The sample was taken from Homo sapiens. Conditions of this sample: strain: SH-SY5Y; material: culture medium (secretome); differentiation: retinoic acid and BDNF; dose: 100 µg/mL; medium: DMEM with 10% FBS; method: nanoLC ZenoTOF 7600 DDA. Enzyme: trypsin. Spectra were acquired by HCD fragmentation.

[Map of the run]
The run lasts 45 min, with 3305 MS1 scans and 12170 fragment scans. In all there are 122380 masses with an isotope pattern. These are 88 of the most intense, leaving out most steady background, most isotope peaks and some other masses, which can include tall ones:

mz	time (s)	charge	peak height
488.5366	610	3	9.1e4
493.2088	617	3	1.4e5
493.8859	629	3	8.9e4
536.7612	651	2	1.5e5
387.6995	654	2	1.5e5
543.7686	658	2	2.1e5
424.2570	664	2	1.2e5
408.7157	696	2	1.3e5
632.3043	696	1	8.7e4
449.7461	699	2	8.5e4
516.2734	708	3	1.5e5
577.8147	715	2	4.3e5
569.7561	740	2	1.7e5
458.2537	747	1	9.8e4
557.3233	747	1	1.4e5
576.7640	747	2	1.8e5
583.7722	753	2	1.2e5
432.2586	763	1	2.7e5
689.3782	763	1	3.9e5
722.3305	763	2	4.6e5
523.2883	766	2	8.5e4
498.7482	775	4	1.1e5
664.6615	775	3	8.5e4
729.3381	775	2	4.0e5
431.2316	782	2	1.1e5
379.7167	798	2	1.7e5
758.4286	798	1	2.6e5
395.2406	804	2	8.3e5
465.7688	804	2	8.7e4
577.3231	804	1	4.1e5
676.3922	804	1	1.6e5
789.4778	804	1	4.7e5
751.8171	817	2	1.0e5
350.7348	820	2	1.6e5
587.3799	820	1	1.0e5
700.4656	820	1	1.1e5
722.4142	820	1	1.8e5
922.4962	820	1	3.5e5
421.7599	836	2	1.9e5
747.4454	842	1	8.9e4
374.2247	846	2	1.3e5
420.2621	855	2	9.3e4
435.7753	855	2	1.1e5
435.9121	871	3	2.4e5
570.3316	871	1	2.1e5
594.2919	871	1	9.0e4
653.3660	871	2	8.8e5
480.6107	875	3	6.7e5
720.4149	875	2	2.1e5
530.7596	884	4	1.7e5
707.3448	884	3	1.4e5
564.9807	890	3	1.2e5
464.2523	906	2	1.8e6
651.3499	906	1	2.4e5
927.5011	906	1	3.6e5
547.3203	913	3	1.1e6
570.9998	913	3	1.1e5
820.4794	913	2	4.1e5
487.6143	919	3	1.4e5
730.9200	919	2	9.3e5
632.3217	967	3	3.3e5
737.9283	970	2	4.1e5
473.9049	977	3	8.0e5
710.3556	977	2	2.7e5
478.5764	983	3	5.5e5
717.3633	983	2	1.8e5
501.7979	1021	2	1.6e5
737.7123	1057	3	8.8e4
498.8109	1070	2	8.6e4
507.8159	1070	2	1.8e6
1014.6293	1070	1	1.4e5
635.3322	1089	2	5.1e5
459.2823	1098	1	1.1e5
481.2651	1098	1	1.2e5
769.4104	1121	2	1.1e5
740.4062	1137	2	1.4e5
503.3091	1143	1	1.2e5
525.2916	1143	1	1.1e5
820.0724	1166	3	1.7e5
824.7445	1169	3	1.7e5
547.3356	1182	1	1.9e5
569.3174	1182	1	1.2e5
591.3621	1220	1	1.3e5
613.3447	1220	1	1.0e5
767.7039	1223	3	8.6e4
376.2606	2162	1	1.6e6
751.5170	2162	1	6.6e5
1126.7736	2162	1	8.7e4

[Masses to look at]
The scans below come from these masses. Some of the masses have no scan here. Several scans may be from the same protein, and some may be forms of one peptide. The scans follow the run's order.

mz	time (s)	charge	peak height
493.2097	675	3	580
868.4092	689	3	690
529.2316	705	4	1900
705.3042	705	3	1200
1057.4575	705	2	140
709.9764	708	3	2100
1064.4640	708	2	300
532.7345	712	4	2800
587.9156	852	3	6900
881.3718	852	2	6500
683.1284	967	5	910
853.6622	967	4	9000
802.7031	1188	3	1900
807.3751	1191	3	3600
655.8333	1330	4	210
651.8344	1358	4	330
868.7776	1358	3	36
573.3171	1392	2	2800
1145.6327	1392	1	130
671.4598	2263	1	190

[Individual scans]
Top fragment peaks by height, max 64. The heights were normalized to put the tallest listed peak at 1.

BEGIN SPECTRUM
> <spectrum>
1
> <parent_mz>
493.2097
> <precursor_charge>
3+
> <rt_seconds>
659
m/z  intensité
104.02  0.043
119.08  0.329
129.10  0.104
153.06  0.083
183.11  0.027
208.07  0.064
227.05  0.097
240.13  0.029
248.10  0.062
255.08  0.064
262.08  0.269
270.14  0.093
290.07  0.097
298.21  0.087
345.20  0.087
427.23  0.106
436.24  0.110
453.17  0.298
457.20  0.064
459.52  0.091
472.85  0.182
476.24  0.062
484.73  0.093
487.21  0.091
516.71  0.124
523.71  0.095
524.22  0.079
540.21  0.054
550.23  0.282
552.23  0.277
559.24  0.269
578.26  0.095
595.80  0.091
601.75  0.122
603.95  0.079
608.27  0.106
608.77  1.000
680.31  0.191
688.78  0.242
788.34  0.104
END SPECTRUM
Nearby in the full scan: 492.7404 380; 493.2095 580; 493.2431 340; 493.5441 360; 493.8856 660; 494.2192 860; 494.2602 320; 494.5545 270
Matched peaks: -
Candidate sequences: unidentified

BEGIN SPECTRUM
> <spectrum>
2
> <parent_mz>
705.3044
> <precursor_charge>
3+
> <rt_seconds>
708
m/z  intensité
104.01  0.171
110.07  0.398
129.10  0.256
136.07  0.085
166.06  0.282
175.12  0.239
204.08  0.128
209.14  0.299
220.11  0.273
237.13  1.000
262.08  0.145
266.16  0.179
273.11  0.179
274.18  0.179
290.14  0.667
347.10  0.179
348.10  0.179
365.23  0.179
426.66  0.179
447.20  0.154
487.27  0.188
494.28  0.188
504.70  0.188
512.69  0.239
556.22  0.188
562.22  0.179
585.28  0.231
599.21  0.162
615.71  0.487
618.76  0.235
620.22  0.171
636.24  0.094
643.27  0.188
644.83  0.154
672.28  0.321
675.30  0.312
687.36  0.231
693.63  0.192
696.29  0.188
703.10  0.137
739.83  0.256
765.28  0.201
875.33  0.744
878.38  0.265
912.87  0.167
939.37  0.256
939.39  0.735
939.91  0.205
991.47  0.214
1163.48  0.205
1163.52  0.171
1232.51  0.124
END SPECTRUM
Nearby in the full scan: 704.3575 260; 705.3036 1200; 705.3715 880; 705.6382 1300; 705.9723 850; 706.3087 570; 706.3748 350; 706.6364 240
Matched peaks: 237.13: b2, 875.33: y14²⁺, 939.39: y15²⁺, 290.14: y2, 110.07: immonium H, 672.28: y16³⁺, 675.30: b11²⁺, 209.14: a2, 878.38: y7, 739.83: b12²⁺, 175.12: y1, 618.76: b10²⁺, 1163.48: y10, 765.28: y6, 494.28: b4, 266.16: int(HK), 347.10: int(C[Carbamidomethyl]AD), 365.23: b3, 562.22: b9²⁺, 912.87: b15²⁺, 636.24: y5
Candidate sequences: {"VHKEC[Carbamidomethyl]C[Carbamidomethyl]HGDLLEC[Carbamidomethyl]ADDR": "99%"}

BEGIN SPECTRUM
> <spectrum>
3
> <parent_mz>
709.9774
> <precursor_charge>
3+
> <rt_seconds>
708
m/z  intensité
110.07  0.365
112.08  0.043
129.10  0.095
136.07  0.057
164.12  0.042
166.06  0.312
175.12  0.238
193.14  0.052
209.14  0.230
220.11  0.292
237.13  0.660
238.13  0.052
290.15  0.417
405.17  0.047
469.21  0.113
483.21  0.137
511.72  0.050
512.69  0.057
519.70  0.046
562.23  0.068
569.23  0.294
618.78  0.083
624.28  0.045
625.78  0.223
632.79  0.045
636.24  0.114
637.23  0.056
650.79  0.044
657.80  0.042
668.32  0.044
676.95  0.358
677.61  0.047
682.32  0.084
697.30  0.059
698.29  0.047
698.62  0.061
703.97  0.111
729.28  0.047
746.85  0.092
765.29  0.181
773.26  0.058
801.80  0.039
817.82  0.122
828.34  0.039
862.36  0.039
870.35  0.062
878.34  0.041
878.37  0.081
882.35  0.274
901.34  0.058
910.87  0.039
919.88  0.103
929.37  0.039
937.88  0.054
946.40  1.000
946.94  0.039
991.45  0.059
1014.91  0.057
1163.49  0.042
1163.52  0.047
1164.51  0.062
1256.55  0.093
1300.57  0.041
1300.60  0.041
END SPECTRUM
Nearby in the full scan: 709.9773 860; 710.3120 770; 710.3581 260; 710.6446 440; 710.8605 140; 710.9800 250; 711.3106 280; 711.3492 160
Compared with scan 2, this peptide measures about 14.02 Da heavier. The peaks in common include scan 2's b2, y1, y2, y5, y6, y7 and y10. Shifted by that mass, divided by the ion's charge: that scan's b9²⁺ to 569.23, b10²⁺ to 625.78, b11²⁺ to 682.32, b12²⁺ to 746.85, b15²⁺ to 919.88.
Matched peaks: 946.40: y15²⁺, 237.13: b2, 290.15: y2, 110.07: immonium H, 676.95: y16³⁺, 569.23: b9²⁺, 882.35: y14²⁺, 175.12: y1, 209.14: a2, 625.78: b10²⁺, 765.29: y6, 483.21: b7²⁺, 817.82: y13²⁺, 636.24: y5, 703.97: p-H2O³⁺, 919.88: b15²⁺, 746.85: b12²⁺, 682.32: b11²⁺, 878.37: y7, 991.45: y8, 1014.91: y16²⁺, 937.88: y15-NH3²⁺, 511.72: b8²⁺, 405.17: y3, 650.79: y11²⁺, 668.32: b5, 1163.49: y10, 1300.57: y11, 828.34: b6, 862.36: b14²⁺, 910.87: b15-H2O²⁺
Candidate sequences: {"VHKEC[Propionamide]C[Carbamidomethyl]HGDLLEC[Carbamidomethyl]ADDR": "90%"}

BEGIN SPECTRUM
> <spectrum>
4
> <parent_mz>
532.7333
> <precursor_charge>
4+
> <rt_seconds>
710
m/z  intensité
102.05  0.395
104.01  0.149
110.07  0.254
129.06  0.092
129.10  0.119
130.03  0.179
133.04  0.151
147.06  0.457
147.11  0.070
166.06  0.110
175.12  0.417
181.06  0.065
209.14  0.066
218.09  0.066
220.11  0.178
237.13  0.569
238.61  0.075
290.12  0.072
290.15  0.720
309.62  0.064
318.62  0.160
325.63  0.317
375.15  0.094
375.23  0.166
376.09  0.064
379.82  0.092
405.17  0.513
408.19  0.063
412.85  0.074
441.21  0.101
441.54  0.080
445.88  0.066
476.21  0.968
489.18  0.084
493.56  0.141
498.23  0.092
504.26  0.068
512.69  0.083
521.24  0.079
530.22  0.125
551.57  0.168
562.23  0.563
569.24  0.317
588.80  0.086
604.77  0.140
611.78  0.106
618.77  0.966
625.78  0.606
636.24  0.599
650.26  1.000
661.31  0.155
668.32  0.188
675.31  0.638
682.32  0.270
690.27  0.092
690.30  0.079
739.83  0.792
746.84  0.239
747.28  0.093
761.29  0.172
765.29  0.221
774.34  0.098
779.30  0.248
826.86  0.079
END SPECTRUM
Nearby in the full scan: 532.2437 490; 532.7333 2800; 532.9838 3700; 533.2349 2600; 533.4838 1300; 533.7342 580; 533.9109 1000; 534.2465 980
Same neutral mass as scan 3, in a different charge state and at about the same time. Recurring here: scan 3's b10²⁺, b11²⁺, b12²⁺, y1, y2, y3, y5 and y6.
Matched peaks: 476.21: y4, 290.15: y2, 625.78: b10²⁺, 636.24: y5, 237.13: b2, 405.17: y3, 175.12: y1, 569.24: b9²⁺, 682.32: b11²⁺, 110.07: immonium H, 746.84: b12²⁺, 765.29: y6, 668.32: b5, 551.57: b13³⁺, 318.62: y5²⁺, 747.28: y6-H2O, 379.82: b9³⁺, 498.23: b12³⁺, 826.86: b13²⁺, 238.61: y4²⁺, 209.14: a2, 309.62: y5-H2O²⁺
Candidate sequences: {"VHKEC[Propionamide]C[Carbamidomethyl]HGDLLEC[Carbamidomethyl]ADDR": "70%"}

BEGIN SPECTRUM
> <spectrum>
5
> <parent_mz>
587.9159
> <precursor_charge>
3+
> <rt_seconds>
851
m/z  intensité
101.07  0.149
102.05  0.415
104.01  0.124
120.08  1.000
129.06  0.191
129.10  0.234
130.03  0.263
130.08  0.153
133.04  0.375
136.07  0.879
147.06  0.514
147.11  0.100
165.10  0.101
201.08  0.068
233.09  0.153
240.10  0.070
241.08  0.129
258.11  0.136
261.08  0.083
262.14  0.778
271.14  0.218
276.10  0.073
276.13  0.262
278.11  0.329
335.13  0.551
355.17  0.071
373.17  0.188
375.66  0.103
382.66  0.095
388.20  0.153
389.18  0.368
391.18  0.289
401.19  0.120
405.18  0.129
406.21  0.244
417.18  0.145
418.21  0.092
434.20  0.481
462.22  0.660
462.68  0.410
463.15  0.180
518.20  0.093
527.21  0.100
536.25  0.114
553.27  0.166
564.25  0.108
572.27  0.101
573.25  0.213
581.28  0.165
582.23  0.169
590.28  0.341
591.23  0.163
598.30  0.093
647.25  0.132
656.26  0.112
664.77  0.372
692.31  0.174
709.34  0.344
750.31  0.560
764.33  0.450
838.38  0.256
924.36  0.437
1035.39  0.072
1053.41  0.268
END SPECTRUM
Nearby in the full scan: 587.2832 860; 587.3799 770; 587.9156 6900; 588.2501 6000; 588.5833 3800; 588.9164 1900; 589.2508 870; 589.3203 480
Matched peaks: 120.08: immonium F, 136.07: immonium Y, 262.14: y2, 462.22: y4, 750.31: y6, 335.13: b3, 434.20: b4, 924.36: y7, 462.68: y7²⁺, 664.77: y10²⁺, 709.34: b6, 590.28: y5, 278.11: b2, 391.18: y3, 1053.41: y8, 276.13: int(FQ), 838.38: b7, 406.21: a4, 129.10: y1-H2O, 271.14: int(NGV), 573.25: y5-NH3, 373.17: y3-H2O, 463.15: int(C[Propionamide]C[Carbamidomethyl]Q), 692.31: b6-NH3, 582.23: p-NH3³⁺, 553.27: a5, 581.28: b5, 591.23: y9²⁺, 130.08: y1-NH3, 101.07: immonium Q, 417.18: b4-NH3, 258.11: int(QE), 405.18: int(FQE), 656.26: y10-NH3²⁺, 564.25: b5-NH3, 375.66: y6²⁺, 572.27: y5-H2O, 147.11: y1, 527.21: y8²⁺, 518.20: y8-H2O²⁺, 418.21: int(NGVF), 261.08: b2-NH3, 1035.39: y8-H2O, 240.10: int(QE-H2O)
Candidate sequences: {"YNGVFQEC[Propionamide]C[Carbamidomethyl]QAEDK": "90%"}

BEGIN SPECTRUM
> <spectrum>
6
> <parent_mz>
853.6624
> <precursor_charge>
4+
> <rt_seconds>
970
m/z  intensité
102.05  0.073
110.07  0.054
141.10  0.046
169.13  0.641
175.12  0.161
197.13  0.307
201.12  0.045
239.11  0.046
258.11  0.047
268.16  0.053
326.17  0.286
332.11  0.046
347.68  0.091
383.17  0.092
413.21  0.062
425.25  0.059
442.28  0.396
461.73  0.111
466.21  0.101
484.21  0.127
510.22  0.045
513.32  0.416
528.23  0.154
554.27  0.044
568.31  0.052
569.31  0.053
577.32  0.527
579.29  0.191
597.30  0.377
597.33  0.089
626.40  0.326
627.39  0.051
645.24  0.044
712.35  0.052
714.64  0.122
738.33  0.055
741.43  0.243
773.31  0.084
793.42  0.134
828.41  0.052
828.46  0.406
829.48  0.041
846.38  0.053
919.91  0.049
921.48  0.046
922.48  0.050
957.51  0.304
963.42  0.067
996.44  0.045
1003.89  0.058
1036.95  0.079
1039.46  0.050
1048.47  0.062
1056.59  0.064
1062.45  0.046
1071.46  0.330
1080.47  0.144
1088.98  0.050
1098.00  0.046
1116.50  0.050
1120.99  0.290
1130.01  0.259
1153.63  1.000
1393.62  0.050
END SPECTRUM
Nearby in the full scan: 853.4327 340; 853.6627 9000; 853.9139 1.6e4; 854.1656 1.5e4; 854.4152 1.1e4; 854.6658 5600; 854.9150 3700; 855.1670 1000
Matched peaks: 1153.63: y11, 169.13: int(PV-CO), 577.32: y11²⁺, 513.32: y5, 828.46: y8, 442.28: y4, 597.30: b6, 1071.46: b20-H2O²⁺, 626.40: y6, 197.13: int(PV), 957.51: y9, 1120.99: b21-H2O²⁺, 326.17: int(PVE), 1130.01: b21²⁺, 741.43: y7, 579.29: b6-H2O, 175.12: y1, 528.23: int(PVESD), 1080.47: b20²⁺, 793.42: b8, 484.21: b5, 461.73: b9²⁺, 466.21: b5-H2O, 383.17: b4, 347.68: b7²⁺, 1036.95: b19²⁺, 963.42: b18²⁺, 1056.59: y10, 413.21: int(PVES), 425.25: y4-NH3, 268.16: int(APV), 569.31: a6, 846.38: b16²⁺, 568.31: y11-H2O²⁺, 922.48: b9, 1393.62: b26²⁺, 919.91: b17²⁺, 258.11: int(EQ), 239.11: int(TH), 554.27: b11²⁺
Candidate sequences: {"SGTHTLPVEQGDM[Oxidation]QGHFSM[Oxidation]SVPVESDIAPVAR": "98%"}

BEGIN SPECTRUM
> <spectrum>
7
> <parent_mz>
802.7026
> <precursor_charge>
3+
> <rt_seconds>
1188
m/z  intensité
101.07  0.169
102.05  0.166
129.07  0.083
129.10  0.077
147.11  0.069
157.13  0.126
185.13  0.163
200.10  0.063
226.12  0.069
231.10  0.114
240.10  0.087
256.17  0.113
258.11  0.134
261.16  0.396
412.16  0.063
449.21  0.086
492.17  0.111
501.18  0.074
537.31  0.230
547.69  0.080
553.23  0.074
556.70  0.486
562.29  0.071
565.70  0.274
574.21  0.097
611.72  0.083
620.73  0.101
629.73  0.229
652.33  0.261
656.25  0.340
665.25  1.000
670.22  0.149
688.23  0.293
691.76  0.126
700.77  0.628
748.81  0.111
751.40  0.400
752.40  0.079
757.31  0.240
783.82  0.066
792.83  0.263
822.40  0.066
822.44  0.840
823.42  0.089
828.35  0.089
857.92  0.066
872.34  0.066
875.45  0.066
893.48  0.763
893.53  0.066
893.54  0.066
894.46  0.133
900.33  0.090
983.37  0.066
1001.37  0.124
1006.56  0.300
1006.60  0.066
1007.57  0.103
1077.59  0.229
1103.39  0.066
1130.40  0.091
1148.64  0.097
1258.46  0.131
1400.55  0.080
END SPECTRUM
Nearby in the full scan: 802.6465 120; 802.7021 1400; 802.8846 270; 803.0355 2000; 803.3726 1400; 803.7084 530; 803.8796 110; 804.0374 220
Matched peaks: 822.44: y7, 893.48: y8, 751.40: y6, 261.16: y2, 1006.56: y9, 688.23: b6, 652.33: y5, 537.31: y4, 1077.59: y10, 102.05: a1, 670.22: b6-H2O, 258.11: int(EQ), 1258.46: b11, 1001.37: b9, 231.10: int(TE), 256.17: int(AAL), 1148.64: y11, 1130.40: b10, 900.33: b8, 449.21: int(AVDY), 1400.55: b13, 147.11: y1, 875.45: y8-H2O, 200.10: int(QA)
Candidate sequences: {"EPAC[Carbamidomethyl]DDPDTEQAALAAVDYINK": "60%", "PEAC[Carbamidomethyl]DDPDTEQAALAAVDYINK": "35%"}
Two adjacent residues could be the other way round.

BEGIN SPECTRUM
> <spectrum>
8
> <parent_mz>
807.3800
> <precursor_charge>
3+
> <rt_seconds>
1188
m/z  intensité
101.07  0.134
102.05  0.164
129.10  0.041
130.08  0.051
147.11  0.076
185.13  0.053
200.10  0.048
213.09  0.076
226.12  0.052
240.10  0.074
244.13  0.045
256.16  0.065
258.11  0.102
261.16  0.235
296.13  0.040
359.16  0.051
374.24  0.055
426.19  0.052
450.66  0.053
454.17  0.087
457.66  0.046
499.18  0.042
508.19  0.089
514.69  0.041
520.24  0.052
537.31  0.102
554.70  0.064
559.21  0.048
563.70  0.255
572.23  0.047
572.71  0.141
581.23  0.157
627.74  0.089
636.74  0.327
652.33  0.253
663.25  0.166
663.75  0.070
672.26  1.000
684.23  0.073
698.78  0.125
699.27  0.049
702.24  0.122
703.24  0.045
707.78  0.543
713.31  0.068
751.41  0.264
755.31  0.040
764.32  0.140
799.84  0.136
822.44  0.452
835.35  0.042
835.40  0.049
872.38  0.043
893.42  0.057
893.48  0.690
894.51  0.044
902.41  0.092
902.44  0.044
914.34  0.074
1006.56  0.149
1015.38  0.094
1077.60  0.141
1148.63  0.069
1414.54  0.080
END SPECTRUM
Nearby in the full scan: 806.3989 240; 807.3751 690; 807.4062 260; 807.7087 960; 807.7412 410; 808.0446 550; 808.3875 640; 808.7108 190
Matched peaks: 893.48: y8, 822.44: y7, 751.41: y6, 652.33: y5, 261.16: y2, 1006.56: y9, 1077.60: y10, 702.24: b6, 537.31: y4, 1015.38: b9, 454.17: b4-H2O, 1414.54: b13, 147.11: y1, 914.34: b8, 684.23: b6-H2O, 1148.63: y11, 374.24: y3, 130.08: y1-NH3, 359.16: int(TEQ), 244.13: y2-NH3
Candidate sequences: {"E[Methyl]PAC[Carbamidomethyl]DDPDTEQAALAAVDYINK": "45%", "EPAC[Carbamidomethyl]D[Methyl]DPDTEQAALAAVDYINK": "15%", "EPAC[Carbamidomethyl]DD[Methyl]PDTEQAALAAVDYINK": "15%", "PE[Methyl]AC[Carbamidomethyl]DDPDTEQAALAAVDYINK": "10%"}

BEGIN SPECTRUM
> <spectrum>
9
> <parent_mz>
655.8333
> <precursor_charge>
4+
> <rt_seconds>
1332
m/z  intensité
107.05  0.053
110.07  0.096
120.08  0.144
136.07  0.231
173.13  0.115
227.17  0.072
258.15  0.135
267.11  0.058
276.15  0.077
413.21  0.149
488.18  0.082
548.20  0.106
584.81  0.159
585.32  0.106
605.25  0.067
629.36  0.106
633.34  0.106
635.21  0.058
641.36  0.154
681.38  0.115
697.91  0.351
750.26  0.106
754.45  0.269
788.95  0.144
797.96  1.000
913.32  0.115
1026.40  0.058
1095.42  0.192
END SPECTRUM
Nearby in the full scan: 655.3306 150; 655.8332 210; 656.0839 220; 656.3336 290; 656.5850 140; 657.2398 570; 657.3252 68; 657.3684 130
Matched peaks: 797.96: y13²⁺, 697.91: y11²⁺, 754.45: y12²⁺, 136.07: immonium Y, 1095.42: b9-H2O, 584.81: y9²⁺, 641.36: y10²⁺, 413.21: y3, 788.95: y13-H2O²⁺, 258.15: y2-H2O, 913.32: b7, 750.26: b6, 110.07: immonium H, 488.18: int(PC[Carbamidomethyl]TE), 276.15: y2, 267.11: int(HE), 635.21: b5, 1026.40: b8
Candidate sequences: {"M[Oxidation]PC[Carbamidomethyl]TEDYLSLILNRLC[Carbamidomethyl]VLHEK": "99%"}

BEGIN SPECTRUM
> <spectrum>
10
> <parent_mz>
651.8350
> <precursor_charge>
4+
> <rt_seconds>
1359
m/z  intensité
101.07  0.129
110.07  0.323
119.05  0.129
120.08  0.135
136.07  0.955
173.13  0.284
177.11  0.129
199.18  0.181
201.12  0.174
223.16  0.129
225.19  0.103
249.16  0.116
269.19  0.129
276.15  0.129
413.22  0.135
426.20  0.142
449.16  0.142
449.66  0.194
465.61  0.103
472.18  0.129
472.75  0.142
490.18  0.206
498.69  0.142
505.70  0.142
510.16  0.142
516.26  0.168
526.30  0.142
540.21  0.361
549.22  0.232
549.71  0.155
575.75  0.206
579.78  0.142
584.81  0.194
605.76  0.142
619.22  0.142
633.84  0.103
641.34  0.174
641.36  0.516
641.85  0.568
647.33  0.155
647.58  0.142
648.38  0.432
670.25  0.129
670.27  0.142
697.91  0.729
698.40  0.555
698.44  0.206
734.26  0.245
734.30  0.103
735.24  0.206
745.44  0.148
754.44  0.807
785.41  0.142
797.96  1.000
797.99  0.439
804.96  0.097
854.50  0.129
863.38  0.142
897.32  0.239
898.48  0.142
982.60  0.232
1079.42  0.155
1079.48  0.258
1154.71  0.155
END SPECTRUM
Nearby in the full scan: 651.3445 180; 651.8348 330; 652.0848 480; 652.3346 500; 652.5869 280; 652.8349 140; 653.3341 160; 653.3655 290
Relative to scan 9, the neutral mass is about 15.99 Da lighter. Recurring here: that scan's y2, y3, y9²⁺, y10²⁺, y11²⁺, y12²⁺ and y13²⁺. Shifted by that mass: scan 9's b5 to 619.22, b6 to 734.26, b7 to 897.32.
Matched peaks: 797.96: y13²⁺, 136.07: immonium Y, 754.44: y12²⁺, 697.91: y11²⁺, 641.36: y10²⁺, 734.26: b6, 897.32: b7, 490.18: b4, 584.81: y9²⁺, 201.12: int(LS), 647.33: p-H2O⁴⁺, 1079.42: b9-H2O, 745.44: y12-H2O²⁺, 526.30: y4, 619.22: b5, 647.58: p-NH3⁴⁺, 785.41: y6, 898.48: y7, 413.22: y3, 276.15: y2, 854.50: y14²⁺, 465.61: y11³⁺
Candidate sequences: {"MPC[Carbamidomethyl]TEDYLSLILNRLC[Carbamidomethyl]VLHEK": "99%"}

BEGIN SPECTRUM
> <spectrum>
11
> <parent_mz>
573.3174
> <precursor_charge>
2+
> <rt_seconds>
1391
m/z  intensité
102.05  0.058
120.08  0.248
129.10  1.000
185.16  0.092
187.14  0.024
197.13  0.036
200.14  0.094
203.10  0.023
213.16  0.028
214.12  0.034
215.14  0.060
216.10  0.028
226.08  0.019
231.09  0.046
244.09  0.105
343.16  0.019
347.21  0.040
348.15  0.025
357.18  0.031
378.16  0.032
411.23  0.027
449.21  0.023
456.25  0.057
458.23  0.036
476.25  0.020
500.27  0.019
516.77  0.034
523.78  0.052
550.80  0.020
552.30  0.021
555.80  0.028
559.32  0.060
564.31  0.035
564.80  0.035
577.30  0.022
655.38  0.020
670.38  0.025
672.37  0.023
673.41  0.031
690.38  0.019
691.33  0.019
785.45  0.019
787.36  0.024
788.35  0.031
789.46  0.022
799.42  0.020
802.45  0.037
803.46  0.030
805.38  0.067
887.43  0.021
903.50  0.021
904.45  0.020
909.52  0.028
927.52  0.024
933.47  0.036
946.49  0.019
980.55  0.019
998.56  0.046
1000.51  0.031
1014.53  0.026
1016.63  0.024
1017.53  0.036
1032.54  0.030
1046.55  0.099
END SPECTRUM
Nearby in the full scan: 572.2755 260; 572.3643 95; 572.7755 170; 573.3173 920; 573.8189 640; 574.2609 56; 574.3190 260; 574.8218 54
Matched peaks: 347.21: y3, 458.23: y4-H2O, 1017.53: y9, 564.31: p-H2O²⁺, 564.80: p-NH3²⁺, 1000.51: y9-NH3, 670.38: b6, 887.43: y8-NH3, 476.25: y4, 799.42: b7, 904.45: y8, 500.27: y9-H2O²⁺
Candidate sequences: {"KLQNSVEATR": "90%"}
Protein: Uncharacterized protein C7orf33 (C7orf33, Q8WU49)

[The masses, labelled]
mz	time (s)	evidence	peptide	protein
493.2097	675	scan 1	unknown	-
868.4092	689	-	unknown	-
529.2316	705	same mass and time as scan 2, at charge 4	VHKEC[Carbamidomethyl]C[Carbamidomethyl]HGDLLEC[Carbamidomethyl]ADDR	-
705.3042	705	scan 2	VHKEC[Carbamidomethyl]C[Carbamidomethyl]HGDLLEC[Carbamidomethyl]ADDR	-
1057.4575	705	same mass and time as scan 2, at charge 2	VHKEC[Carbamidomethyl]C[Carbamidomethyl]HGDLLEC[Carbamidomethyl]ADDR	-
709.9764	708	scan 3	VHKEC[Propionamide]C[Carbamidomethyl]HGDLLEC[Carbamidomethyl]ADDR	-
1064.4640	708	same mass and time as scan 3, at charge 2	VHKEC[Propionamide]C[Carbamidomethyl]HGDLLEC[Carbamidomethyl]ADDR	-
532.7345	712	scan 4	VHKEC[Propionamide]C[Carbamidomethyl]HGDLLEC[Carbamidomethyl]ADDR (uncertain)	-
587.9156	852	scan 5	YNGVFQEC[Propionamide]C[Carbamidomethyl]QAEDK	-
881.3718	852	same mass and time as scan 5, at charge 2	YNGVFQEC[Propionamide]C[Carbamidomethyl]QAEDK	-
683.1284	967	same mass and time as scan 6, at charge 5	SGTHTLPVEQGDM[Oxidation]QGHFSM[Oxidation]SVPVESDIAPVAR	-
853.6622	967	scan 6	SGTHTLPVEQGDM[Oxidation]QGHFSM[Oxidation]SVPVESDIAPVAR	-
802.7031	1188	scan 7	EPAC[Carbamidomethyl]DDPDTEQAALAAVDYINK (uncertain)	-
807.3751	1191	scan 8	E[Methyl]PAC[Carbamidomethyl]DDPDTEQAALAAVDYINK (only a guess)	-
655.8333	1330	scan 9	M[Oxidation]PC[Carbamidomethyl]TEDYLSLILNRLC[Carbamidomethyl]VLHEK	-
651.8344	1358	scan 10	MPC[Carbamidomethyl]TEDYLSLILNRLC[Carbamidomethyl]VLHEK	-
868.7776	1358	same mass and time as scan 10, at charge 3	MPC[Carbamidomethyl]TEDYLSLILNRLC[Carbamidomethyl]VLHEK	-
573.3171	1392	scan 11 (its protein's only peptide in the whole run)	KLQNSVEATR	C7orf33 (rests on one peptide)
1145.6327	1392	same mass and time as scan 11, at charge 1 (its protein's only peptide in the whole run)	KLQNSVEATR	C7orf33 (rests on one peptide)
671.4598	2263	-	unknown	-